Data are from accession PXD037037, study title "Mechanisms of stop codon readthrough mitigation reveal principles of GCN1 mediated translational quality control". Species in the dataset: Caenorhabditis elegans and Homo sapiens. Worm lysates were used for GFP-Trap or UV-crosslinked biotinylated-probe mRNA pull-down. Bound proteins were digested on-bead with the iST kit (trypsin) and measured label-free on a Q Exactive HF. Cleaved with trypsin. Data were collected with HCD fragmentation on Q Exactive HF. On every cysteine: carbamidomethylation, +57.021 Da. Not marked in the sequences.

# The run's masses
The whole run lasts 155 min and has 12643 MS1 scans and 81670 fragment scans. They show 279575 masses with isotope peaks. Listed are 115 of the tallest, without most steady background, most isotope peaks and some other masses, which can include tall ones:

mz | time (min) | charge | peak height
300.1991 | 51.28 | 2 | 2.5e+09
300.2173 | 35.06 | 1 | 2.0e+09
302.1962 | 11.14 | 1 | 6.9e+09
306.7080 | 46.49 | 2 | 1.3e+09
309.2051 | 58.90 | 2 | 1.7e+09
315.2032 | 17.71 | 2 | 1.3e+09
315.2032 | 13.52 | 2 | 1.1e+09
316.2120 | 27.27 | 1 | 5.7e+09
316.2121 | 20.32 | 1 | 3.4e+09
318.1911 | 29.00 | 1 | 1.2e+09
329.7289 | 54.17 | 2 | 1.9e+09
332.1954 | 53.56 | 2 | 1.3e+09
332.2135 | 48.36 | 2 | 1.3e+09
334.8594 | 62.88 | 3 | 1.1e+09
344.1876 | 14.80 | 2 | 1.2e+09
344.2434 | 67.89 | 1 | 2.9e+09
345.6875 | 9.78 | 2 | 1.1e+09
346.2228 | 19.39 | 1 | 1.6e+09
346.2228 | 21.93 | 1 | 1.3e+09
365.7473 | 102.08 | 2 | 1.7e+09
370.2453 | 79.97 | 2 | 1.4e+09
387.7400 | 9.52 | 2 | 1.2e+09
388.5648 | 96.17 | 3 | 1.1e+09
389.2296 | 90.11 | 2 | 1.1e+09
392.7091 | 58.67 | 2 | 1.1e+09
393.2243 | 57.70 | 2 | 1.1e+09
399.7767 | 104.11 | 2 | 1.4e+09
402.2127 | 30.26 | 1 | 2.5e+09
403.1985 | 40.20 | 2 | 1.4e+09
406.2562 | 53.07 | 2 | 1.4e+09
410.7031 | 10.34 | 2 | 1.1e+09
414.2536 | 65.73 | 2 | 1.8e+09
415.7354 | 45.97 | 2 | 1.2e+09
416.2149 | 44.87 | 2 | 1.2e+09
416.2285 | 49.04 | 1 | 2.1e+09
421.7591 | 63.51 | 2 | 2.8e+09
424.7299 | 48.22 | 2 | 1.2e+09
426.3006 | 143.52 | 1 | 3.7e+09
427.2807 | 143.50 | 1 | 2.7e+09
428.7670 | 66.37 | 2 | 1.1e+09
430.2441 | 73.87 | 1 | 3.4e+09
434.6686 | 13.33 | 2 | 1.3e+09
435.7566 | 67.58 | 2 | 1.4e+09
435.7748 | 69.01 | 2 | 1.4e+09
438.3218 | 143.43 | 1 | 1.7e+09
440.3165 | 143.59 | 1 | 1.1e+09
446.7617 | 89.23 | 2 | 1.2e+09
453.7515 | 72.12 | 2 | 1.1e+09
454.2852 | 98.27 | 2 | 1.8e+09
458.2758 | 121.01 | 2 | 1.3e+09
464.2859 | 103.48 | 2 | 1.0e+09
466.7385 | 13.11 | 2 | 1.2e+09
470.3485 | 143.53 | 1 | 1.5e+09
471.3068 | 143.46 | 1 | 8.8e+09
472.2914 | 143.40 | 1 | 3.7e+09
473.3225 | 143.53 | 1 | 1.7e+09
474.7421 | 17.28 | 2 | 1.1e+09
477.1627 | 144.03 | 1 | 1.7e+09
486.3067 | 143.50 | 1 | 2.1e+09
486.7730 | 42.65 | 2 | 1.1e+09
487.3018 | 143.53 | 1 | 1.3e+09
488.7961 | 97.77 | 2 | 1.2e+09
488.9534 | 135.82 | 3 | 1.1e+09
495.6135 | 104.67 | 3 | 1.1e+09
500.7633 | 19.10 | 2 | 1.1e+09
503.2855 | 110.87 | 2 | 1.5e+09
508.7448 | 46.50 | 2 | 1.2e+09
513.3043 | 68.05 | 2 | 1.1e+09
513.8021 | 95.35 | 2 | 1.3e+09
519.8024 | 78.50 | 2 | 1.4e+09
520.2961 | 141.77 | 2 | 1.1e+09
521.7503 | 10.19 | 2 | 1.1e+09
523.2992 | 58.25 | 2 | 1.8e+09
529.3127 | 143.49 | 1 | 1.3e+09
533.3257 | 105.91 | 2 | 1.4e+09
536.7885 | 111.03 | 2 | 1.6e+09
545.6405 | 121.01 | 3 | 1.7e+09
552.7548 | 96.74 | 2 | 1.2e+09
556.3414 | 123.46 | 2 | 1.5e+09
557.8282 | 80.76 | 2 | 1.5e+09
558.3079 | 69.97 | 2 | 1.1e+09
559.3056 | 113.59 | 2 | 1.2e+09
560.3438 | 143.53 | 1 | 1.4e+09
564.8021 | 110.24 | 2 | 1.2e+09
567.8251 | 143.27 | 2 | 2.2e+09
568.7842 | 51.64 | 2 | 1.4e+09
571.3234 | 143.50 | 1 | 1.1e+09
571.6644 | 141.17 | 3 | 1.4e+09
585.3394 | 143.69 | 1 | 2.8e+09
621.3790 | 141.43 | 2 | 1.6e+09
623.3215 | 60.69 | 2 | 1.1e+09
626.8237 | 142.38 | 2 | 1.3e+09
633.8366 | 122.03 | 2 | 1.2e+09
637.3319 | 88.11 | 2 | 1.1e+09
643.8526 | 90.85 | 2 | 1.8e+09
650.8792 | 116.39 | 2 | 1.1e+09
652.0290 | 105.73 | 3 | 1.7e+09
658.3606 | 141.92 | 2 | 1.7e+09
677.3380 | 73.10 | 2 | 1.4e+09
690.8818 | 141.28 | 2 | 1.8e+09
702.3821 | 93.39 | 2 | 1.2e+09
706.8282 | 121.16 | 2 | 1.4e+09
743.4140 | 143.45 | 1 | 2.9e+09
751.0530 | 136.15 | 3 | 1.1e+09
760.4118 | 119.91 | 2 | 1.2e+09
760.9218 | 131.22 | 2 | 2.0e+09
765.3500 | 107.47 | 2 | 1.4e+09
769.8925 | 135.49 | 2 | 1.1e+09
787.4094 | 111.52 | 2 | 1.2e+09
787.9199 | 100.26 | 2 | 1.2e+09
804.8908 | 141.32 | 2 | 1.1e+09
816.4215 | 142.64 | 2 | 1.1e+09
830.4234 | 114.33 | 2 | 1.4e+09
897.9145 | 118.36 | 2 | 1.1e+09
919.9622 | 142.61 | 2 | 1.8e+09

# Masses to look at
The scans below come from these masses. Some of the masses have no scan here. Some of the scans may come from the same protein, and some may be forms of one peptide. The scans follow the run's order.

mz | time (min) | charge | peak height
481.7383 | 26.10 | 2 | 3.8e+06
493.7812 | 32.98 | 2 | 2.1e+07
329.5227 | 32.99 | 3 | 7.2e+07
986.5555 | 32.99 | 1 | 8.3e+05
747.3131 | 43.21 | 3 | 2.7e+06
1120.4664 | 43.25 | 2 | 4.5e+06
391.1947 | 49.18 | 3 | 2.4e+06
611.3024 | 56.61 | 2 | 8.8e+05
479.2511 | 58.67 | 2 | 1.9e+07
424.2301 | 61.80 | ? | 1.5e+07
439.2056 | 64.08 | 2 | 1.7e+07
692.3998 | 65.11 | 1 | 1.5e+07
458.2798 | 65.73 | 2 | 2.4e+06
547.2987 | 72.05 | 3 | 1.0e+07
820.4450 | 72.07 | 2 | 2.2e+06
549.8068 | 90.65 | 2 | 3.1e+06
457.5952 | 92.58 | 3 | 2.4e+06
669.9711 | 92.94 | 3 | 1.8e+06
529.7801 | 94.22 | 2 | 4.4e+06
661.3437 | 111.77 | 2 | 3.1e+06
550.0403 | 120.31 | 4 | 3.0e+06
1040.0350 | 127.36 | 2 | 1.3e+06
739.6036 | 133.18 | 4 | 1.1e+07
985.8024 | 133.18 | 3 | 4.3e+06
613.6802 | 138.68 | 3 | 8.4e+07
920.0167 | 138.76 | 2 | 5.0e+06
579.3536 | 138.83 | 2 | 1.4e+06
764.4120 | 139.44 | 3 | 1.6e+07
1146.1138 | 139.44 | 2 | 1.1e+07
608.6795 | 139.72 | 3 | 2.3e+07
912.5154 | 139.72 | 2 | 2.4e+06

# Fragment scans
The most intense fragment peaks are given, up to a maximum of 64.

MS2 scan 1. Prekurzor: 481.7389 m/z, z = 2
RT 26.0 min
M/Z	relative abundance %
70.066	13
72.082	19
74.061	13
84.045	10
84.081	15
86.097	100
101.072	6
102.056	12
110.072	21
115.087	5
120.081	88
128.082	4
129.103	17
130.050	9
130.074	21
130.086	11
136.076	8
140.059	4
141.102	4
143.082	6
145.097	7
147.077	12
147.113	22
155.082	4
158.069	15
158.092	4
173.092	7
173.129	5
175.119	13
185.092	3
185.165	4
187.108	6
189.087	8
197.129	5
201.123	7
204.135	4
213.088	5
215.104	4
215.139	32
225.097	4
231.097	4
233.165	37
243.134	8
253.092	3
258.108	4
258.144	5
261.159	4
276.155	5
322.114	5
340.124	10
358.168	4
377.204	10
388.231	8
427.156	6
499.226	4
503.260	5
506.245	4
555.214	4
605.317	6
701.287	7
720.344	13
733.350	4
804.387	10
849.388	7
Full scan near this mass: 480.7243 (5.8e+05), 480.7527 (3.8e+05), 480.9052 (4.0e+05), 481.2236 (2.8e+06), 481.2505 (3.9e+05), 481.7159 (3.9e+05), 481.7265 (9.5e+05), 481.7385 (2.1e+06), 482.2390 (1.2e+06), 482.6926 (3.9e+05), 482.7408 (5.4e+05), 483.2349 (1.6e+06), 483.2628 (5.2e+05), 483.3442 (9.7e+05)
Fragment annotation: immonium V 72.082; immonium T 74.061; immonium E-18 84.045; immonium K-17 84.081; immonium L/I 86.097; immonium E 102.056; y1-18 129.103; y1-17 130.086; y1 147.113; a2 215.139; b2 243.134; y2-18 258.144; y2 276.155; y3 377.204; y4 506.245; y5 605.317; y6 720.344; y7 849.388
Putative peptide: LEDVETEK [confident]

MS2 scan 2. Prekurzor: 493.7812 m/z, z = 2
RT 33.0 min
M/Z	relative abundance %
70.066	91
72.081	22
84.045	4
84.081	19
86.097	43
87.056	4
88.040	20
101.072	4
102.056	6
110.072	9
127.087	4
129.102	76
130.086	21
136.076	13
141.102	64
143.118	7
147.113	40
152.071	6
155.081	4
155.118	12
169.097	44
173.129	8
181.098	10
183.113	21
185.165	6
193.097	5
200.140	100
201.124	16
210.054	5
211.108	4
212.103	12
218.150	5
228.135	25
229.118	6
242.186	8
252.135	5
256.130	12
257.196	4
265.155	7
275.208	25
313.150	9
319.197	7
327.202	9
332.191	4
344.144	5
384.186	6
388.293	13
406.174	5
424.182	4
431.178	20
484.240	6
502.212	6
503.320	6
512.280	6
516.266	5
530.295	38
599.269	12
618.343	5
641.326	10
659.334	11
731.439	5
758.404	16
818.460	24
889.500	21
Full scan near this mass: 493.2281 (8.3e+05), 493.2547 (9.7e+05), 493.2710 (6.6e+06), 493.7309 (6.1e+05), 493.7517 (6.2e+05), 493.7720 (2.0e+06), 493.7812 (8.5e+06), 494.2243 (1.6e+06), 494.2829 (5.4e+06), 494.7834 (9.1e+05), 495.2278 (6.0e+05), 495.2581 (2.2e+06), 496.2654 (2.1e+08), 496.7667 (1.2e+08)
Fragment annotation: immonium P 70.066; immonium K-17 84.081; immonium L/I 86.097; immonium D 88.040; y1-18 129.102; y1-17 130.086; a2 141.102; y1 147.113; b2 169.097; int. SL-28 173.129; int. SL-18 183.113; int. SL 201.124; a3 228.135; int. LD 229.118; int. IK 242.186; b3 256.130; y2-18 257.196; y2 275.208; int. LDD 344.144; y3 388.293; int. SLDD 431.178; b5 484.240; y4 503.320; b6 599.269; y5 618.343; y7 818.460; y8 889.500
Putative peptide: PASLDDIKK [confident]

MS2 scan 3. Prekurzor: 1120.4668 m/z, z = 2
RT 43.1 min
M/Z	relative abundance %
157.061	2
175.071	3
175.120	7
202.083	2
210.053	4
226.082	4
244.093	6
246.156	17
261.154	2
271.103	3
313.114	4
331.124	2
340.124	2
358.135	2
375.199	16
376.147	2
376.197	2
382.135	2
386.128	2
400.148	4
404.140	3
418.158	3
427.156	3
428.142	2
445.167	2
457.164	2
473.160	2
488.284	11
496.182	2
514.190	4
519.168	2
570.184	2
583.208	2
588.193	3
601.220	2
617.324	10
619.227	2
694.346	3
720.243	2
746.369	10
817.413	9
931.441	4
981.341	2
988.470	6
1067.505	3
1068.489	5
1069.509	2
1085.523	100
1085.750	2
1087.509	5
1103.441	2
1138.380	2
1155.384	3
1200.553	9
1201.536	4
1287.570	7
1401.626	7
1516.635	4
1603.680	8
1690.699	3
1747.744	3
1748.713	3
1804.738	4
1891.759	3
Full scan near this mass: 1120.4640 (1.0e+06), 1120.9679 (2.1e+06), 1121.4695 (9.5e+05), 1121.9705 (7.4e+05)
Fragment annotation: b2-18 157.061; b2 175.071; y1 175.120; int. NS 202.083; b3-18 244.093; y2 246.156; b4-18 331.124; y3 375.199; int. SSDN 404.140; b5-18 418.158; y4 488.284; y5 617.324; b8-18 619.227; y6 746.369; y7 817.413; y8 931.441; y9 988.470; y10-18 1067.505; y10-17 1068.489; y10 1085.523; b13-17 1138.380; b13 1155.384; y11 1200.553; y12 1287.570; y13 1401.626; y14 1516.635; y15 1603.680; y16 1690.699; y17 1747.744; y18 1804.738; y19 1891.759
Putative peptide: SSSSSGGSSDNSDPGNAEEIEAR [confident]

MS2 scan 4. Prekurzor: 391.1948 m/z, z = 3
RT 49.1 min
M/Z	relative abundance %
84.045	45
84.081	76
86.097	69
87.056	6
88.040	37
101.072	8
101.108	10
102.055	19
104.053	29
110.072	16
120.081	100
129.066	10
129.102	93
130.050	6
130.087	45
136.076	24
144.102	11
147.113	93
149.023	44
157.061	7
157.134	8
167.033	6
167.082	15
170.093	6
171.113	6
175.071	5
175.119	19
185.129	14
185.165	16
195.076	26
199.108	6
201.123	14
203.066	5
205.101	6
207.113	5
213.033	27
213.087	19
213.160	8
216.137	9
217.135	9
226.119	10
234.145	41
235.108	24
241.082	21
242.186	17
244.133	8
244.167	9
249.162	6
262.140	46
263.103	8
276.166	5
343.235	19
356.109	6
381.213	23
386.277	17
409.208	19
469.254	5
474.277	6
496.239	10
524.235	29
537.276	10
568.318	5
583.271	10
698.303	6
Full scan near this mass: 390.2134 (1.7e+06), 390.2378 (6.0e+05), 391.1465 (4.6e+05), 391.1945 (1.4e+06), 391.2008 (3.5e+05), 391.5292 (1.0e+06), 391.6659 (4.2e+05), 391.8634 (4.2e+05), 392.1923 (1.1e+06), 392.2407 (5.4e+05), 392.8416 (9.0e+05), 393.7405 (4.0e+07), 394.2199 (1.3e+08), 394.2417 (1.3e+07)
Fragment annotation: immonium K-17 84.081; immonium L/I 86.097; immonium D 88.040; a1 101.108; immonium M 104.053; immonium F 120.081; y1-18 129.102; y1-17 130.087; y1 147.113; y2-18 216.137; y2 234.145; b2 242.186; b3 343.235; y3 381.213; b4 474.277; y4 496.239; y5 583.271; y6 698.303
Putative peptide: KLTMDSDFSK [confident]

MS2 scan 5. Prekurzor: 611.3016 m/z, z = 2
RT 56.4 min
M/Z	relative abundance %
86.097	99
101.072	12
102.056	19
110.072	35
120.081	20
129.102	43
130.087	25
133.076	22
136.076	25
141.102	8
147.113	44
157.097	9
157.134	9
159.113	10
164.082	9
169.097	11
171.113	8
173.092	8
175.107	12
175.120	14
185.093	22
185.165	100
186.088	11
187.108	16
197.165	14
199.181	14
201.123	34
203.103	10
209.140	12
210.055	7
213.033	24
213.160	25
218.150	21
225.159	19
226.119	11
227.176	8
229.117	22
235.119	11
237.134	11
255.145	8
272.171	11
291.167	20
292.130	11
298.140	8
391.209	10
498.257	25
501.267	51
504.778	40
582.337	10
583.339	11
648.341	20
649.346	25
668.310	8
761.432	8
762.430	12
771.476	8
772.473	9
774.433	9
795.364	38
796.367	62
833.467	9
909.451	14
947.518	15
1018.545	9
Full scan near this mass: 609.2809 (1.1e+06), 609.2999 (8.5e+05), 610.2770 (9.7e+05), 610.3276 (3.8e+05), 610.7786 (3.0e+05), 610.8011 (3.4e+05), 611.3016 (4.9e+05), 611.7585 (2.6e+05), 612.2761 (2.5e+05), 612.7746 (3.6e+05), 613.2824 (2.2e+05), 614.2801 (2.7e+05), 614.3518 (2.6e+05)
Fragment annotation: immonium L/I 86.097; immonium Q 101.072; y1-18 129.102; y1-17 130.087; y1 147.113; y2-17 187.108; a2 201.123; b2 229.117; y3 291.167; y7 648.341; y7 M+1 649.346
Putative peptide: DILACAQTGSGK with an M+1 precursor [doubtful]; alternatively DIDDLQQM[Oxidation]VK with an M+1 precursor [doubtful]

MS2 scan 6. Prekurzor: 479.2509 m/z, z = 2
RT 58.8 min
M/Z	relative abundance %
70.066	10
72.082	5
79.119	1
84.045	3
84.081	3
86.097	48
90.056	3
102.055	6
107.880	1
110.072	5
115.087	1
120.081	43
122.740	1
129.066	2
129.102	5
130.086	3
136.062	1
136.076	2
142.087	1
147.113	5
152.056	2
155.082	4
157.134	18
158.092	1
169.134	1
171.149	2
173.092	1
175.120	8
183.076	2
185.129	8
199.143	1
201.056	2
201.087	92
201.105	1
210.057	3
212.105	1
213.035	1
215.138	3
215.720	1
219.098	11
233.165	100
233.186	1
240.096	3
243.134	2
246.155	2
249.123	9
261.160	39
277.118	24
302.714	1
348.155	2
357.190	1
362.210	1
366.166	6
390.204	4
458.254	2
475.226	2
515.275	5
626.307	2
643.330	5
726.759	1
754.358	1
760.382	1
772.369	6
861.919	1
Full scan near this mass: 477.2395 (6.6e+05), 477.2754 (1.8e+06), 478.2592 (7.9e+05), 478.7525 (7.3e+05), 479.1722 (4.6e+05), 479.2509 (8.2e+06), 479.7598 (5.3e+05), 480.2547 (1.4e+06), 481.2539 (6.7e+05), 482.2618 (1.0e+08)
Fragment annotation: none made
Putative peptide: unassigned

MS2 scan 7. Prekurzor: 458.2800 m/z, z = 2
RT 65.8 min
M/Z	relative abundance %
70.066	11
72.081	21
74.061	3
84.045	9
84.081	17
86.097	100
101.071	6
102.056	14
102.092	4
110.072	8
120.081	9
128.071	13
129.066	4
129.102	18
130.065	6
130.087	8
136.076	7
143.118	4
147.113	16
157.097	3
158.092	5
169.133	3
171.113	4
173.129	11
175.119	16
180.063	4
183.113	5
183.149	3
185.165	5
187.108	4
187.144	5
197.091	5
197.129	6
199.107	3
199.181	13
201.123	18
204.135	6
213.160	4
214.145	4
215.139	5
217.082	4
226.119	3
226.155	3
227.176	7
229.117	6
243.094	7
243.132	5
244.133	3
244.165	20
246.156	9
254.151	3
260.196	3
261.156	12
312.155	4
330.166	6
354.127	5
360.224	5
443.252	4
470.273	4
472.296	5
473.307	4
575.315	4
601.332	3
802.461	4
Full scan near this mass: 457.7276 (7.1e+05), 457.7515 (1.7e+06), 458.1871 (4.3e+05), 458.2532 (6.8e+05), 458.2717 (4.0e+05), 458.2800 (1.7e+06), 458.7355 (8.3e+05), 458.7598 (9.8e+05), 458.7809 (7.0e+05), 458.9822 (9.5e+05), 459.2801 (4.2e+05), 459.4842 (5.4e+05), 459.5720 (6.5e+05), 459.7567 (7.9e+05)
Fragment annotation: immonium V 72.081; immonium E-18 84.045; immonium K-17 84.081; immonium L/I 86.097; immonium E 102.056; y1-18 129.102; y1-17 130.087; y1 147.113; a2 173.129; b2-18 183.113; int. LV-28 185.165; int. IL-28 199.181; b2 201.123; int. LV 213.160; int. EI-28 215.139; int. SE 217.082; int. IL 227.176; int. EI 243.132; y2-17 244.133; y2 261.156; b3-18 312.155; b3 330.166; y3 360.224; b4 443.252; y4 473.307; y7 802.461
Putative peptide: LSEILVNK [confident]

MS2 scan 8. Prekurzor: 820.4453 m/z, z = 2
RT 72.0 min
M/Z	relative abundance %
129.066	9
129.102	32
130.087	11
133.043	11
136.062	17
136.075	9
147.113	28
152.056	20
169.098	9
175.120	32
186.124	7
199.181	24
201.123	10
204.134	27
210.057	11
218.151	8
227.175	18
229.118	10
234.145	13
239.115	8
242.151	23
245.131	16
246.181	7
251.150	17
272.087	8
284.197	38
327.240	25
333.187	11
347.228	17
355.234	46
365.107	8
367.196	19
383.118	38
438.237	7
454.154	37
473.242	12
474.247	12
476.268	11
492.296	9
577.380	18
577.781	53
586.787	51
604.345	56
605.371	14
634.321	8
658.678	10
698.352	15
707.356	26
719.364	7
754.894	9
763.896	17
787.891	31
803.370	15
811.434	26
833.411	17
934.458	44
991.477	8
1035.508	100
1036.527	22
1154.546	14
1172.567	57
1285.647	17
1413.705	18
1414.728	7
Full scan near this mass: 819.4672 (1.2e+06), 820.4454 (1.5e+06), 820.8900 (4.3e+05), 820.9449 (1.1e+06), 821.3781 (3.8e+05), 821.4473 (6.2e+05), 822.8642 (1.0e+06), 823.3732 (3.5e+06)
Fragment annotation: int. GA 129.066; y1 175.120; a2 199.181; int. IS 201.123; b2 227.175; int. HT 239.115; int. LGA 242.151; int. LH 251.150; b3 284.197; a4 327.240; y3 333.187; b4 355.234; a6 577.380; y11-18^2 577.781; y11^2 586.787; y6 604.345; b6 605.371; y12-18^2 634.321; y14-18^2 698.352; y14^2 707.356; y7 719.364; y15-18^2 754.894; y15^2 763.896; precursor-18^2 811.434; y8 833.411; y9 934.458; y10 1035.508; b10 1036.527; y11-18 1154.546; y11 1172.567; y12 1285.647; y14 1413.705
Putative peptide: ILGALHTTNDGTISAR [confident]

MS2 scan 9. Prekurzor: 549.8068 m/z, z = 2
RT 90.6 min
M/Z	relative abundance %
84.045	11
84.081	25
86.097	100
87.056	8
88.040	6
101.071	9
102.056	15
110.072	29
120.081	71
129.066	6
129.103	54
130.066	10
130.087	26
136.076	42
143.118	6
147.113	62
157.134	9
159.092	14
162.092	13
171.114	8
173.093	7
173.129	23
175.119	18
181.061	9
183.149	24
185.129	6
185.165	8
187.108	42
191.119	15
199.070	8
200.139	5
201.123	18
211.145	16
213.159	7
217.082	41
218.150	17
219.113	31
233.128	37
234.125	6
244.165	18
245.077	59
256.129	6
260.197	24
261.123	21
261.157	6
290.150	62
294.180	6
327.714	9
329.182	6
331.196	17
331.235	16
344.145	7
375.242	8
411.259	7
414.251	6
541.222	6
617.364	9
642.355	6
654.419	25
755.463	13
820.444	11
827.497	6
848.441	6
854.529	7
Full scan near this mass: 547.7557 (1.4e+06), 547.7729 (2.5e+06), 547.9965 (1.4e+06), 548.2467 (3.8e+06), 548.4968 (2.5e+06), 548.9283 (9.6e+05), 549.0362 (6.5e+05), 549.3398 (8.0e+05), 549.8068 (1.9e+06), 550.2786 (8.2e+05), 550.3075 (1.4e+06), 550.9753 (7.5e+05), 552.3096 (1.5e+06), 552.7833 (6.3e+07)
Fragment annotation: immonium E-18 84.045; immonium K-17 84.081; immonium L/I 86.097; a1 88.040; immonium E 102.056; y1-18 129.103; y1-17 130.087; y1 147.113; a2 217.082; y2 244.165; b2 245.077; y6^2 327.714; y3 331.196; b3 344.145; int. VTPL 411.259; y6 654.419; y7 755.463; y8 854.529
Putative peptide: DEVTPLLSPK [confident]

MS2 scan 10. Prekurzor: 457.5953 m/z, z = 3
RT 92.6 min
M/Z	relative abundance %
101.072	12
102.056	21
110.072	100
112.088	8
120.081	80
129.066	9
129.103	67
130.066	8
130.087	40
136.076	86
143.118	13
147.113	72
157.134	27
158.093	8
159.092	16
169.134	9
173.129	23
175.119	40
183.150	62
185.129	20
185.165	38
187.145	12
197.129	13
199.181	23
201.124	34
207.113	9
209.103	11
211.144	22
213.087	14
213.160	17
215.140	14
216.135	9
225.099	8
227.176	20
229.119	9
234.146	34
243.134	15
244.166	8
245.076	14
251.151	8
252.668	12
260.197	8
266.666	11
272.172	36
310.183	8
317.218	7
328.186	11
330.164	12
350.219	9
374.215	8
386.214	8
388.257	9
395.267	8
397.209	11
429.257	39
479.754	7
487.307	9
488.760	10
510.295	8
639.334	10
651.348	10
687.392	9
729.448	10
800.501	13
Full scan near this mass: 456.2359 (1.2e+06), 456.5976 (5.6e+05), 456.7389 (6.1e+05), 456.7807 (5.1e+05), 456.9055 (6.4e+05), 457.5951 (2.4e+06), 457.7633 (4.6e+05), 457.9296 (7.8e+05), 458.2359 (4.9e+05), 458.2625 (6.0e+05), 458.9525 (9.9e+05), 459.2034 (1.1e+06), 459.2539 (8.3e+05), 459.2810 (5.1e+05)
Fragment annotation: immonium E 102.056; immonium H 110.072; y1-18 129.103; y1-17 130.087; immonium Y 136.076; y1 147.113; a2 183.150; b2 211.144; y2-18 216.135; y2 234.146; b5^2 266.666; b6^2 310.183; b4 395.267; y3 397.209; y8-18^2 479.754; y8^2 488.760; y4 510.295; y5 639.334
Putative peptide: PILAHSIELYSK [confident]

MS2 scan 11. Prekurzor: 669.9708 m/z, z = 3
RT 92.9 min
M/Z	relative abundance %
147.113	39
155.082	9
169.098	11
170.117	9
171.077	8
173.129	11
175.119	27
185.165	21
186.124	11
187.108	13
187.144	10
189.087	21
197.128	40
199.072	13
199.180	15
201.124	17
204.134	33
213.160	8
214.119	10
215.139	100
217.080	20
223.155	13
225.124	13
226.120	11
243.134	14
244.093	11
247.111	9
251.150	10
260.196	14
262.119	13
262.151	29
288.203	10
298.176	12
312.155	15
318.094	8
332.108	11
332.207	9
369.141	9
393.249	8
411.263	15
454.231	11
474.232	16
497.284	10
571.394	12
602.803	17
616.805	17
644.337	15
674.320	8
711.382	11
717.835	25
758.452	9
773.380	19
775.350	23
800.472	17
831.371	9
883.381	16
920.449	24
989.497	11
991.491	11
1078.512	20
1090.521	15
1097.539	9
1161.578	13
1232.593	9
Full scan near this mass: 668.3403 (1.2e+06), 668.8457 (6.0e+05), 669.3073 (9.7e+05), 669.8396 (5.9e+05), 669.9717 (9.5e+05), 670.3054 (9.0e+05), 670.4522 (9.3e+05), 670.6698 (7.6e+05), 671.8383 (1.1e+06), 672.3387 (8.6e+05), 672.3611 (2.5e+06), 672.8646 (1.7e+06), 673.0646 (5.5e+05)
Fragment annotation: y1 147.113; y2-18 186.124; y2-17 187.108; y2 204.134; a2 215.139; b2-18 225.124; b2 243.134; b3-18 312.155; int. DSD 318.094; int. SED 332.108; y4 454.231; y11^2 616.805; y12^2 674.320; y13^2 717.835; y14^2 775.350; y16^2 883.381; y9 1090.521; y10 1161.578; y11 1232.593
Putative peptide: EISEDSDAAGFRFESYGK [confident]

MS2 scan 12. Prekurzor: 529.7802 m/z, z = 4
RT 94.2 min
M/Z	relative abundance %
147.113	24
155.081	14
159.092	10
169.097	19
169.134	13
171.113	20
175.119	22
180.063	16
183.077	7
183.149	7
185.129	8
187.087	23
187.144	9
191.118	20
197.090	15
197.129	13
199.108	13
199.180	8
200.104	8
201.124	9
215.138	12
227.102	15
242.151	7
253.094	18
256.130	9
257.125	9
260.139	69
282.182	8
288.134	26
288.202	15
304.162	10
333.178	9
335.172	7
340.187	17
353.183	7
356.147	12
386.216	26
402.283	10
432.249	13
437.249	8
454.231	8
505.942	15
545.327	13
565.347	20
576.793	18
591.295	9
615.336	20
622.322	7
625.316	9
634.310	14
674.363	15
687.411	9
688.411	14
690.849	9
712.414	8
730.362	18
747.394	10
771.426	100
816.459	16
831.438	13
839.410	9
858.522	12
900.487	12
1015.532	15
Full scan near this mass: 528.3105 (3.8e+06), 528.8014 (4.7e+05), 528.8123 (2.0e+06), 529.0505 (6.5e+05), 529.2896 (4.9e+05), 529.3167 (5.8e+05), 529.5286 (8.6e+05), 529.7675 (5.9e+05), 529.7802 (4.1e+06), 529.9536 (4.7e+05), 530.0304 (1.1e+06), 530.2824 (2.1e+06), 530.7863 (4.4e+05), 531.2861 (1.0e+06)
Fragment annotation: y1 147.113; a2 171.113; b2 199.108; b3 256.130; int. PAI 282.182; b4-18 335.172; b4 353.183; y3 402.283; b5 454.231; y4 565.347; y9^2 576.793; b7 622.322; y10^2 634.310; y11^2 690.849; y5 712.414; y12^2 747.394; y14^2 831.438; y7 900.487; y8 1015.532
Putative peptide: TPGPTPAIIDHDSTFYVRK with an M+1 precursor [confident]

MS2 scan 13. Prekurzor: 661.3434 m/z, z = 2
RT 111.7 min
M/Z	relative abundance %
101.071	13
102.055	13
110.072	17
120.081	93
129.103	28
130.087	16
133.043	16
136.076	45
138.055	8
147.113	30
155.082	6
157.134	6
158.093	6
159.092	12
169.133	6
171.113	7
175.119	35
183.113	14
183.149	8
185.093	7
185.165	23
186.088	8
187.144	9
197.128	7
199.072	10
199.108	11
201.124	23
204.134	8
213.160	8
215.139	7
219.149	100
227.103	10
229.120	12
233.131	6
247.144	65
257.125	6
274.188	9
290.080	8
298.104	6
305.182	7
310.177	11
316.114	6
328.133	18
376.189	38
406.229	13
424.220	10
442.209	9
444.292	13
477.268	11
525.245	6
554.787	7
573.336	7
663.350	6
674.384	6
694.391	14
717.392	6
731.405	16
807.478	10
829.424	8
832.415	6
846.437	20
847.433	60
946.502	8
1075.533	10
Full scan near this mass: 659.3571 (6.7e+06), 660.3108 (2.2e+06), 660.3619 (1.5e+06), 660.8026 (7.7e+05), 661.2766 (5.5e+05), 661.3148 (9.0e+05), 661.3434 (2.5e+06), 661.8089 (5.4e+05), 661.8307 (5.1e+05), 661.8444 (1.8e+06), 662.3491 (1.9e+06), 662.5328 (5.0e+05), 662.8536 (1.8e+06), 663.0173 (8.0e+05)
Fragment annotation: immonium E 102.055; immonium F 120.081; y1-18 129.103; y1-17 130.087; y1 147.113; immonium W 159.092; int. VP-28 169.133; int. PS 185.093; int. VP 197.128; y2-17 201.124; a2 219.149; int. VE 229.120; b2 247.144; y3 305.182; b3 376.189; y4 406.229; y8^2 424.220; int. PSWA 442.209; y5 477.268; y6 663.350; y8-18 829.424; y8 847.433; y9 946.502; y10 1075.533
Putative peptide: FVEVPSWATSAK [confident]

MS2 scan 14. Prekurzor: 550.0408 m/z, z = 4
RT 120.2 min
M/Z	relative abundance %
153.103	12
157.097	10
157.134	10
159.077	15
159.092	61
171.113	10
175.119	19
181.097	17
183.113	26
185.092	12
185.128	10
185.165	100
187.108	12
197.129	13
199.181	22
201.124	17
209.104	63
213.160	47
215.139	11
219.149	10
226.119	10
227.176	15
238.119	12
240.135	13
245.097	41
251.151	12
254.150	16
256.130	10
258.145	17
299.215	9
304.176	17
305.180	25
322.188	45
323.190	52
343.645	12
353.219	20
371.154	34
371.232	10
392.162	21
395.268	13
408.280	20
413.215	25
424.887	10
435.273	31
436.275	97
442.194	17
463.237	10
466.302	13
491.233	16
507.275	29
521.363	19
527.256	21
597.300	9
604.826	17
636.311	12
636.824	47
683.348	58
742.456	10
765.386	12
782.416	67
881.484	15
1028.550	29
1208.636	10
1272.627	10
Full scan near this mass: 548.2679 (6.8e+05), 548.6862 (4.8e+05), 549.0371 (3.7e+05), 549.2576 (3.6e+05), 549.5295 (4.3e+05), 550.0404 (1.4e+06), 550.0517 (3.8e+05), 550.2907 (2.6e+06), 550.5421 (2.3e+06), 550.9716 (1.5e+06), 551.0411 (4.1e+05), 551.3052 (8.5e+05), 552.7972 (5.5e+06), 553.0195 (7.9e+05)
Fragment annotation: a2 185.165; b2 213.160; int. SAP-18 238.119; int. SAP 256.130; y2-18 258.145; int. PSAD 371.154; int. PM[Oxidation]F 392.162; b4-18 395.268; y3 413.215; y11^3 424.887; int. PSADA 442.194; b5-18 466.302; int. PM[Oxidation]FV 491.233; y4 527.256; y11-64^2 604.826; y11^2 636.824; y6 683.348; y7 782.416; y8 881.484; y9 1028.550; y11-64 1208.636
Putative peptide: VIISAPSADAPM[Oxidation]FVVGVNHEK [doubtful]; alternatively VIISAPSADAPMYVVGVNHEK [doubtful]

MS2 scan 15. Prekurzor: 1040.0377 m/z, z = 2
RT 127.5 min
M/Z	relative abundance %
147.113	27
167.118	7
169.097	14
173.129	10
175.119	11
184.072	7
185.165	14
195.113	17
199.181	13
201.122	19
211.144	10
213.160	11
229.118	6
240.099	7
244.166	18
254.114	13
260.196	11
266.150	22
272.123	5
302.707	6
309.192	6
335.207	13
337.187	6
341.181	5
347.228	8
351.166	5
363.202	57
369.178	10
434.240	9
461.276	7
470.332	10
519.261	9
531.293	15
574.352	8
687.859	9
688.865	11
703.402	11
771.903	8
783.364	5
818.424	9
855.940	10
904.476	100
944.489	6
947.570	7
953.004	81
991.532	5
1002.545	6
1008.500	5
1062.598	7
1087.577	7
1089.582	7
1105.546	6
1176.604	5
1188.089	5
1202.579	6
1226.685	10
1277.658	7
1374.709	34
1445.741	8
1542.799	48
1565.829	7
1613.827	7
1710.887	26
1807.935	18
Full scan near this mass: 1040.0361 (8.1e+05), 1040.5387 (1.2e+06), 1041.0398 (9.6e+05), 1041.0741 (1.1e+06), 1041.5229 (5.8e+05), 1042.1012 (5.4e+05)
Fragment annotation: y1 147.113; int. PP-28 167.118; int. PA 169.097; int. SL-28 173.129; int. PP 195.113; int. SL 201.122; int. ID 229.118; b3-18 254.114; y2 260.196; int. PPA 266.150; b3 272.123; int. PAPA 337.187; a4 341.181; y3 347.228; b4-18 351.166; int. PPPA 363.202; b4 369.178; int. PPAPA 434.240; y4 461.276; b6-18 519.261; int. PPPAPA 531.293; y5 574.352; y13^2 687.859; y6 703.402; y15^2 771.903; y7 818.424; y17^2 855.940; y18^2 904.476; y19-17^2 944.489; y19^2 953.004; y9 1002.545; y10 1089.582; y11 1176.604; y12 1277.658; y13 1374.709; y14 1445.741; y15 1542.799; y16 1613.827; y17 1710.887; y18 1807.935
Putative peptide: SSPPPAPAPTSSAIDELNSLK [confident]

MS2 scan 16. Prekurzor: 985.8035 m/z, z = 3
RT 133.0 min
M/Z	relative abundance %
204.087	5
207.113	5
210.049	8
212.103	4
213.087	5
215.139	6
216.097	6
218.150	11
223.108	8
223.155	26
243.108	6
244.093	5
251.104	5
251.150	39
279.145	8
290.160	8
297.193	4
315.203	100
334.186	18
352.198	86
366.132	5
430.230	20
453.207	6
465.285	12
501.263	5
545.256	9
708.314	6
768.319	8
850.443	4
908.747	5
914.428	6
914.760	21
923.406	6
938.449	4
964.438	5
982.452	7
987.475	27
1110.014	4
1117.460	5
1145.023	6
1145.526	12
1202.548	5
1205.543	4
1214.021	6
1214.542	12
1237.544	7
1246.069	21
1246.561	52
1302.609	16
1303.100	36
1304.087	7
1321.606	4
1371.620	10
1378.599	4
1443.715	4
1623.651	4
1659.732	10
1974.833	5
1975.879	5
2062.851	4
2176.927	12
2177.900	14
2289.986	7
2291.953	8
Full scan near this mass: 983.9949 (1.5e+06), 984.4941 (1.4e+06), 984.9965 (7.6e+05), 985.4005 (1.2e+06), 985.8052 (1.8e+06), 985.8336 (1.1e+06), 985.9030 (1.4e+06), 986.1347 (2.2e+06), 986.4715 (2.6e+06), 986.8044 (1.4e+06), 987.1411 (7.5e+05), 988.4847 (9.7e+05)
Fragment annotation: int. DP 213.087; b2 215.139; int. SQ 216.097; y2 218.150; int. YS-28 223.108; int. IH-28 223.155; int. YS 251.104; int. IH 251.150; y3-18 297.193; y3 315.203; b3-18 334.186; b3 352.198; y4 430.230; y8-18^2 453.207; b4 465.285; y5 545.256; y6 708.314; y23^3 914.428; y8 923.406; b9-18 964.438; b9 982.452; y16^2 987.475; y19^2 1145.023; y19^2 M+1 1145.526; y20^2 1202.548; y21-17^2 1237.544; y21^2 1246.069; y21^2 M+1 1246.561; y22^2 1302.609; y22^2 M+1 1303.100
Putative peptide: TIHLSDAEDVRPMLQYYSQYDDPAK [confident]

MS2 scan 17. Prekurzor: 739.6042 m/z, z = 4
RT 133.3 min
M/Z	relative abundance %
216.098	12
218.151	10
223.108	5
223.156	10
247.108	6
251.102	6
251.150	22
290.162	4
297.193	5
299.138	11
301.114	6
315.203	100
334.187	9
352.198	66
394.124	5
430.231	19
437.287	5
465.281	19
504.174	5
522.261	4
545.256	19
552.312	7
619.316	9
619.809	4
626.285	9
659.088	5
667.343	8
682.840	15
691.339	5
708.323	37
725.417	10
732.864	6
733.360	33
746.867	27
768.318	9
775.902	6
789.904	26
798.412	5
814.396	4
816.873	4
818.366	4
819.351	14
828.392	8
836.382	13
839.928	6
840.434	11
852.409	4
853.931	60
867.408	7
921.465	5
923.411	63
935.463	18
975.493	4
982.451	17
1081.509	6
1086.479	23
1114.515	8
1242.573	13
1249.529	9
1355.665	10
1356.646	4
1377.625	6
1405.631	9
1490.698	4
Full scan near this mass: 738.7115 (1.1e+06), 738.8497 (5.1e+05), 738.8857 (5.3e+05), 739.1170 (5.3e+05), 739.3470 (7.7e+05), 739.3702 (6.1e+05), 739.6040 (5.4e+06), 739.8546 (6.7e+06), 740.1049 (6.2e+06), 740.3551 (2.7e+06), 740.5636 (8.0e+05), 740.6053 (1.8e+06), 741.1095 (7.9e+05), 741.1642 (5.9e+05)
The same neutral mass as scan 16, at another charge and at about the same time. Shared peaks include scan 16's b4, b9, y2, y3, y4, y5, y6 and y8.
Fragment annotation: int. SQ 216.098; y2 218.151; int. YS-28 223.108; int. IH-28 223.156; int. YS 251.102; int. IH 251.150; y3-18 297.193; y3 315.203; b3-18 334.187; b3 352.198; int. YDD 394.124; y4 430.231; a4 437.287; b4 465.281; y5 545.256; b5 552.312; b11^2 619.316; b6 667.343; y6 708.323; b13^2 733.360; b14^2 789.904; y7-18 818.366; y7-17 819.351; y7 836.382; b15^2 853.931; y8 923.411; b16^2 935.463; b9 982.451; b10 1081.509; y9 1086.479; y10 1249.529; y12 1490.698
Putative peptide: TIHLSDAEDVRPMLQYYSQYDDPAK [confident]

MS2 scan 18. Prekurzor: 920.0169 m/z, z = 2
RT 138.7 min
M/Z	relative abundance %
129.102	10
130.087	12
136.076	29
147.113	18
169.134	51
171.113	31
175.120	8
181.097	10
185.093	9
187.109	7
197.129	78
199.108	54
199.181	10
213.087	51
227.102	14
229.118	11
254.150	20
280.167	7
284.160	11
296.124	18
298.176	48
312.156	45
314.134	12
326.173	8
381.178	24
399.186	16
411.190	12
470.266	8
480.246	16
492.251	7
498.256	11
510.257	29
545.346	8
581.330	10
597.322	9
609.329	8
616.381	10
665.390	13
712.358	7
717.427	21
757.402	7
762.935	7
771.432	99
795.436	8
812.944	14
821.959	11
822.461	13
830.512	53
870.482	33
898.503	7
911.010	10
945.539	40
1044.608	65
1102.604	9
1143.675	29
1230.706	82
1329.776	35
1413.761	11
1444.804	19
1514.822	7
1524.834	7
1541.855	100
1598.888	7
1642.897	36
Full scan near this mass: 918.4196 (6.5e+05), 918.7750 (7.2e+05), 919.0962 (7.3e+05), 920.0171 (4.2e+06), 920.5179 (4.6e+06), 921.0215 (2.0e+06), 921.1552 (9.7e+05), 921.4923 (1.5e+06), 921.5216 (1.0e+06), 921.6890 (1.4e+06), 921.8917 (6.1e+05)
Fragment annotation: y1-18 129.102; y1-17 130.087; y1 147.113; a2 169.134; int. PT-28 171.113; int. PT-18 181.097; int. PD-28 185.093; int. VS 187.109; b2 197.129; int. PT 199.108; int. PD 213.087; int. DL 229.118; b3-18 280.167; int. TPD-18 296.124; b3 298.176; int. PDV 312.156; int. TPD 314.134; int. PDVS 399.186; int. PTPD 411.190; b5-18 492.251; int. PDVSV 498.256; b5 510.257; y4 545.346; a6 581.330; int. PDVSVV 597.322; b6 609.329; y5 616.381; y12^2 665.390; y6 717.427; y14^2 771.432; y15-18^2 812.944; y15^2 821.959; y15^2 M+1 822.461; y7 830.512; y16^2 870.482; precursor-18^2 911.010; y8 945.539; y9 1044.608; y10 1143.675; y11 1230.706; y12 1329.776; y13 1444.804; y14-17 1524.834; y14 1541.855; y15 1642.897
Putative peptide: VPTPDVSVVDLTARLEK [confident]

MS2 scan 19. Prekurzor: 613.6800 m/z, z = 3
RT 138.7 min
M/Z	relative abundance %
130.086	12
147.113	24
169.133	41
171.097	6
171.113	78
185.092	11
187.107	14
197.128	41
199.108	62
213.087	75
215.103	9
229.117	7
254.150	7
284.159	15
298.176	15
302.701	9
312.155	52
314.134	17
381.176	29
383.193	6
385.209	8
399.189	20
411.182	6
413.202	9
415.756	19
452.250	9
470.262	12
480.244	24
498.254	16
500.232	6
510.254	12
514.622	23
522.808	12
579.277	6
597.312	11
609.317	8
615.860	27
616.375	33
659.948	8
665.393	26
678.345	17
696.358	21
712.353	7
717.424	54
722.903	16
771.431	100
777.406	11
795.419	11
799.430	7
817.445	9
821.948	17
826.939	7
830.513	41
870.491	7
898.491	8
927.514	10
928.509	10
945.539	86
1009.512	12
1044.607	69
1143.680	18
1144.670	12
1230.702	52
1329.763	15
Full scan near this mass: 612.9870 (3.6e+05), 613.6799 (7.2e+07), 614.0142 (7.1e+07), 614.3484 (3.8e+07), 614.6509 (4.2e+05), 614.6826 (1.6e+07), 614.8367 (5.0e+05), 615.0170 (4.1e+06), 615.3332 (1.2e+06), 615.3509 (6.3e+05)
The same neutral mass as scan 18, in a different charge state and at about the same time. Recurring here: scan 18's y9, y10, y11, y12, y12^2, y14^2, y15^2 and y16^2.
Fragment annotation: y1-17 130.086; y1 147.113; a2 169.133; int. PT-28 171.113; int. PD-28 185.092; int. VS 187.107; b2 197.128; int. PT 199.108; int. PD 213.087; int. DV 215.103; int. DL 229.117; b3 298.176; int. PDV 312.155; int. TPD 314.134; int. PDVS 399.189; int. TPDV 413.202; y7^2 415.756; int. PDVSV 498.254; b5 510.254; y14^3 514.622; y9^2 522.808; b6 609.317; y11^2 615.860; y5 616.375; y12^2 665.393; b7-18 678.345; b7 696.358; y6 717.424; y13^2 722.903; y14^2 771.431; b8-18 777.406; b8 795.419; y15^2 821.948; y7 830.513; y16^2 870.491; y8-18 927.514; y8-17 928.509; y8 945.539; b10 1009.512; y9 1044.607; y10 1143.680; y11 1230.702; y12 1329.763
Putative peptide: VPTPDVSVVDLTARLEK [confident]

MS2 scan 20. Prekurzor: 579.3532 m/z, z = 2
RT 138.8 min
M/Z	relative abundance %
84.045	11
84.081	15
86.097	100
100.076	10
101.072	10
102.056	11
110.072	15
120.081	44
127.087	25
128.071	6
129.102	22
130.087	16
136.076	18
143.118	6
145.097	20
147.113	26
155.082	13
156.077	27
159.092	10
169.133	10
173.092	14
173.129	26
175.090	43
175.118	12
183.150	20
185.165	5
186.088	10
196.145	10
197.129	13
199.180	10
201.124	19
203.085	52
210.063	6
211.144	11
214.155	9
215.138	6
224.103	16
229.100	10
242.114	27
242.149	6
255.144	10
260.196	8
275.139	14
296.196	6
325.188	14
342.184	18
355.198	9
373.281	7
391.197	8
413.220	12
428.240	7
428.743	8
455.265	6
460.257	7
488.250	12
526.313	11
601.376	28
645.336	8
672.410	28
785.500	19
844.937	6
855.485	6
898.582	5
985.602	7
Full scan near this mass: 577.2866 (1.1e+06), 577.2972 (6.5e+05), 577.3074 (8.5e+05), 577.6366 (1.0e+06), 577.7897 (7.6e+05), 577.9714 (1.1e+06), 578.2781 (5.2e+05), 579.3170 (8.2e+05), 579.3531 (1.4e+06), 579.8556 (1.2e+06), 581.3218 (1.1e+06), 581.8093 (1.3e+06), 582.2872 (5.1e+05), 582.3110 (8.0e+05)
Fragment annotation: immonium K-17 84.081; immonium L/I 86.097; y1-18 129.102; y1-17 130.087; a2 145.097; y1 147.113; b2-18 155.082; b2 173.092; b3-18 242.114; y2 260.196; int. PML 342.184; b4-18 355.198; y3 373.281; int. IAPM 413.220; int. PMLL 455.265; y5 601.376; y6 672.410; y7 785.500; y8 898.582; y9 985.602
Putative peptide: ATSLIAPMLLK [confident]

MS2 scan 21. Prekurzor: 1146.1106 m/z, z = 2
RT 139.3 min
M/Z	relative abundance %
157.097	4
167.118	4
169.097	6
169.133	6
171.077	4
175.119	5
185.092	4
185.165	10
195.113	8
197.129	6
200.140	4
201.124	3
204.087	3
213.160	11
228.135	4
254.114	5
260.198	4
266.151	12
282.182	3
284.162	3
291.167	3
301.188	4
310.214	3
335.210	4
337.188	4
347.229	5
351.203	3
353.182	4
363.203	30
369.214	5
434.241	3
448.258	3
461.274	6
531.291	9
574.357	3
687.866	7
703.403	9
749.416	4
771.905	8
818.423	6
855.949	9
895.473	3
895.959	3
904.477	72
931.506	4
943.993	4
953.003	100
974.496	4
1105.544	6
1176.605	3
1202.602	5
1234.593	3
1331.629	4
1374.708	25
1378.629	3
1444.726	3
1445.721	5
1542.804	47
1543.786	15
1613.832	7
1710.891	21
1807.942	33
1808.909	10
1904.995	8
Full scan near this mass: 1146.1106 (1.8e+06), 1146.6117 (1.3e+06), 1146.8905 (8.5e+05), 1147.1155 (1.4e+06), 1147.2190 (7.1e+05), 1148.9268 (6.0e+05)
Compared with scan 15, this peptide measures about 212.15 Da heavier. Shared peaks include scan 15's y15, y15^2, y16, y17, y17^2, y18, y18^2 and y19^2.
Fragment annotation: int. SP-28 157.097; int. PP-28 167.118; int. PA 169.097; int. SP 185.092; a2 185.165; int. PP 195.113; int. LN-28 200.140; int. LS 201.124; b2 213.160; int. LN 228.135; y2 260.198; int. PPA 266.151; b3-18 282.182; int. PAPA 337.188; y3 347.229; int. PPPA 363.203; b4-18 369.214; int. PPAPA 434.241; y4 461.274; int. PPPAPA 531.291; y5 574.357; y13^2 687.866; y6 703.403; b8 749.416; y15^2 771.905; y7 818.423; y17^2 855.949; y18-18^2 895.473; y18-17^2 895.959; y18^2 904.477; y8 931.506; y19-18^2 943.993; y19^2 953.003; y11 1176.605; y13 1374.708; y15 1542.804; y16 1613.832; y17 1710.891; y18 1807.942; y19 1904.995
Putative peptide: VLSSPPPAPAPTSSAIDELNSLK [confident]

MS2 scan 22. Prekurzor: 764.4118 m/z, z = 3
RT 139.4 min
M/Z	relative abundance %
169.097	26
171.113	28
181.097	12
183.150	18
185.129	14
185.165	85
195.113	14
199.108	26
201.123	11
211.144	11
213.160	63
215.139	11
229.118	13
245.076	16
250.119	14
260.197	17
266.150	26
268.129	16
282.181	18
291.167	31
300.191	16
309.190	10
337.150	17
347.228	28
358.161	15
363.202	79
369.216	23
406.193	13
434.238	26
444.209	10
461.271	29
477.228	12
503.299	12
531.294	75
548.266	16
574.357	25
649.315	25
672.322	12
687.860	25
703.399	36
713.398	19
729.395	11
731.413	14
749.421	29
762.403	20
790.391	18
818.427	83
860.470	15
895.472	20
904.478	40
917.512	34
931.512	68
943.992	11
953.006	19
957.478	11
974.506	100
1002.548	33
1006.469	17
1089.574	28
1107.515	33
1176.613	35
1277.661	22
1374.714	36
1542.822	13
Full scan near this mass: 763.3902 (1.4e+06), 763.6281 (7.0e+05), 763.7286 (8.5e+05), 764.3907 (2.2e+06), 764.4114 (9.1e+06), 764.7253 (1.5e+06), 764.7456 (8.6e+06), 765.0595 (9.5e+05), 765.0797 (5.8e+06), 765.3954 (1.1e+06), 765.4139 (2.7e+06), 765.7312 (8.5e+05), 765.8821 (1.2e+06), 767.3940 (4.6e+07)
Same neutral mass as scan 21, in a different charge state and at about the same time. The peaks in common include scan 21's y6, y7, y8, y11, y13, y13^2, y18^2 and y19^2.
Fragment annotation: int. PA 169.097; int. PT-28 171.113; int. PT-18 181.097; int. AI 185.129; a2 185.165; int. PP 195.113; int. PT 199.108; int. LS 201.123; b2 213.160; int. ID 229.118; int. DE 245.076; y2 260.197; int. PPA 266.150; b3-18 282.181; b3 300.191; y3 347.228; int. IDE 358.161; int. PPPA 363.202; b4-18 369.216; int. PPAPA 434.238; int. ELNS 444.209; y4 461.271; int. PPPAPA 531.294; y5 574.357; y13^2 687.860; y6 703.399; b8-18 731.413; b8 749.421; y7 818.427; y18-18^2 895.472; y18^2 904.478; b10 917.512; y8 931.512; y19-18^2 943.992; y19^2 953.006; y9 1002.548; y10 1089.574; y11 1176.613; y12 1277.661; y13 1374.714
Putative peptide: VLSSPPPAPAPTSSAIDELNSLK [confident]

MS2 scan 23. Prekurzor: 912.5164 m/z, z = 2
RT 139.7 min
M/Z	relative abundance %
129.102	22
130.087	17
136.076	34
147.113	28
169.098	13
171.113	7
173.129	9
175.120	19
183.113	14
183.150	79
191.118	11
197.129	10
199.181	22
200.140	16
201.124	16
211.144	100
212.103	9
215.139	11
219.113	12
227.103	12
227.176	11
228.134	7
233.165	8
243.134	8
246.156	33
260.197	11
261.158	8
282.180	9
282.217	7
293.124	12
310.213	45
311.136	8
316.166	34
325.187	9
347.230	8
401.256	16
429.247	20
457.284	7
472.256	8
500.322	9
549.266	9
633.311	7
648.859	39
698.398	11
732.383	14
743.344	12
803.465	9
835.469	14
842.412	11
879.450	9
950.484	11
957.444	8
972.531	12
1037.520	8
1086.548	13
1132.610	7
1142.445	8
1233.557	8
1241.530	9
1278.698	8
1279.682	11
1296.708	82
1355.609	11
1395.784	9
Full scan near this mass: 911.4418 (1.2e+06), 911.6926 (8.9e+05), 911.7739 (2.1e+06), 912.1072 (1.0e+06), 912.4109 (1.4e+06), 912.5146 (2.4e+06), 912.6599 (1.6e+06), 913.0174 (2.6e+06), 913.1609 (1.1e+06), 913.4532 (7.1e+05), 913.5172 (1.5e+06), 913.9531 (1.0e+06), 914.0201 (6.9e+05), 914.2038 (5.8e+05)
Fragment annotation: y1-18 129.102; y1-17 130.087; y1 147.113; a2 191.118; b2 219.113; y2 260.197; int. API 282.180; int. PIV 310.213; b3 316.166; int. PIN 325.187; y3 347.230; a4 401.256; b4 429.247; int. PINHGN 633.311; y12^2 648.859; y13^2 698.398; y15^2 803.465; y8 835.469; y9 972.531; y12-18 1278.698; y12-17 1279.682; y12 1296.708; y13 1395.784
Putative peptide: FAPIVPINHGNVFASIK [confident]

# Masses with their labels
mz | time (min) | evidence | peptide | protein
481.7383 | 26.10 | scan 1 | LEDVETEK | djr-1.1
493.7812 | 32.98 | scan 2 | PASLDDIKK | gpd-2 (or a close relative)
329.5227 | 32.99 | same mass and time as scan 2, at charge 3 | PASLDDIKK | gpd-2 (or a close relative)
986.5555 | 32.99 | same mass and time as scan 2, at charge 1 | PASLDDIKK | gpd-2 (or a close relative)
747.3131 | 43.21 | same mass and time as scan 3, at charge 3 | SSSSSGGSSDNSDPGNAEEIEAR | scpl-4
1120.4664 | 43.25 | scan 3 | SSSSSGGSSDNSDPGNAEEIEAR | scpl-4
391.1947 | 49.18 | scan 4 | KLTMDSDFSK | ndab-1
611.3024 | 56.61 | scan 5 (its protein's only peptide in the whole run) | DILACAQTGSGK with an M+1 precursor (only a guess) | glh-3, if the peptide is right (rests on one peptide)
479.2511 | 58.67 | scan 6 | unknown | -
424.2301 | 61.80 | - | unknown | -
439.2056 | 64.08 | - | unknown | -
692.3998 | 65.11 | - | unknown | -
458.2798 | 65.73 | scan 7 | LSEILVNK | tpp-2
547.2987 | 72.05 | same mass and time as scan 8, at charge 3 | ILGALHTTNDGTISAR | Dimethylglycine dehydrogenase, mitochondrial (A0A486WWC6)
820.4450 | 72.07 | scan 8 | ILGALHTTNDGTISAR | Dimethylglycine dehydrogenase, mitochondrial (A0A486WWC6)
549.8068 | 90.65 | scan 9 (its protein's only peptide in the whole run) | DEVTPLLSPK | F55A11.4 (rests on one peptide)
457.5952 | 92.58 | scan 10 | PILAHSIELYSK | Dimethylglycine dehydrogenase, mitochondrial (A0A486WWC6)
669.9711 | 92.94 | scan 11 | EISEDSDAAGFRFESYGK | sax-7
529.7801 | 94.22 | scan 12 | TPGPTPAIIDHDSTFYVRK with an M+1 precursor | Dimethylglycine dehydrogenase, mitochondrial (A0A486WWC6)
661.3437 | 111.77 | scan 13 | FVEVPSWATSAK | tpp-2
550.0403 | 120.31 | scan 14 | VIISAPSADAPM[Oxidation]FVVGVNHEK (only a guess) | gpd-2 (or a close relative), if the peptide is right
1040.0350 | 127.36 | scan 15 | SSPPPAPAPTSSAIDELNSLK | scpl-4
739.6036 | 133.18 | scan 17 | TIHLSDAEDVRPMLQYYSQYDDPAK | scpl-4
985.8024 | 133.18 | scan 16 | TIHLSDAEDVRPMLQYYSQYDDPAK | scpl-4
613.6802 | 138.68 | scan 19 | VPTPDVSVVDLTARLEK | gpd-2 (or a close relative)
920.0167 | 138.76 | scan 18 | VPTPDVSVVDLTARLEK | gpd-2 (or a close relative)
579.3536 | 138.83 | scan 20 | ATSLIAPMLLK | djr-1.1
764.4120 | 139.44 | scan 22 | VLSSPPPAPAPTSSAIDELNSLK | scpl-4
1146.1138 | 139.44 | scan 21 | VLSSPPPAPAPTSSAIDELNSLK | scpl-4
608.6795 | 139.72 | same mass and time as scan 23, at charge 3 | FAPIVPINHGNVFASIK | scpl-4
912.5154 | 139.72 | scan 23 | FAPIVPINHGNVFASIK | scpl-4

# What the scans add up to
- Scans 1 and 20: 2 peptides of Glutathione-independent glyoxalase DJR-1.1 (djr-1.1, P90994). These scans cover residues 59-66 and 176-186 of its 187 residues.
- Scans 2, 18 and 19: 2 peptides of Glyceraldehyde-3-phosphate dehydrogenase 2 (gpd-2, P17329). These scans cover residues 241-266 of its 341 residues. Each could also come from a close relative. Scan 14 may belong here too.
- Scans 3, 15, 16, 17, 21, 22 and 23: 5 peptides of Mitochondrial import inner membrane translocase subunit TIM50 (scpl-4, Q22647). These scans cover residues 48-64, 101-123, 136-158 and 386-410 of its 452 residues.
- Scans 7 and 13: 2 peptides of Tripeptidyl-peptidase 2 (tpp-2, Q09541). These scans cover residues 561-568 and 718-729 of its 1374 residues.
- Scans 8, 10 and 12: 3 peptides of Dimethylglycine dehydrogenase, mitochondrial (CELE_Y37E3.17, A0A486WWC6). These scans cover residues 95-106, 172-187 and 273-291 of its 840 residues.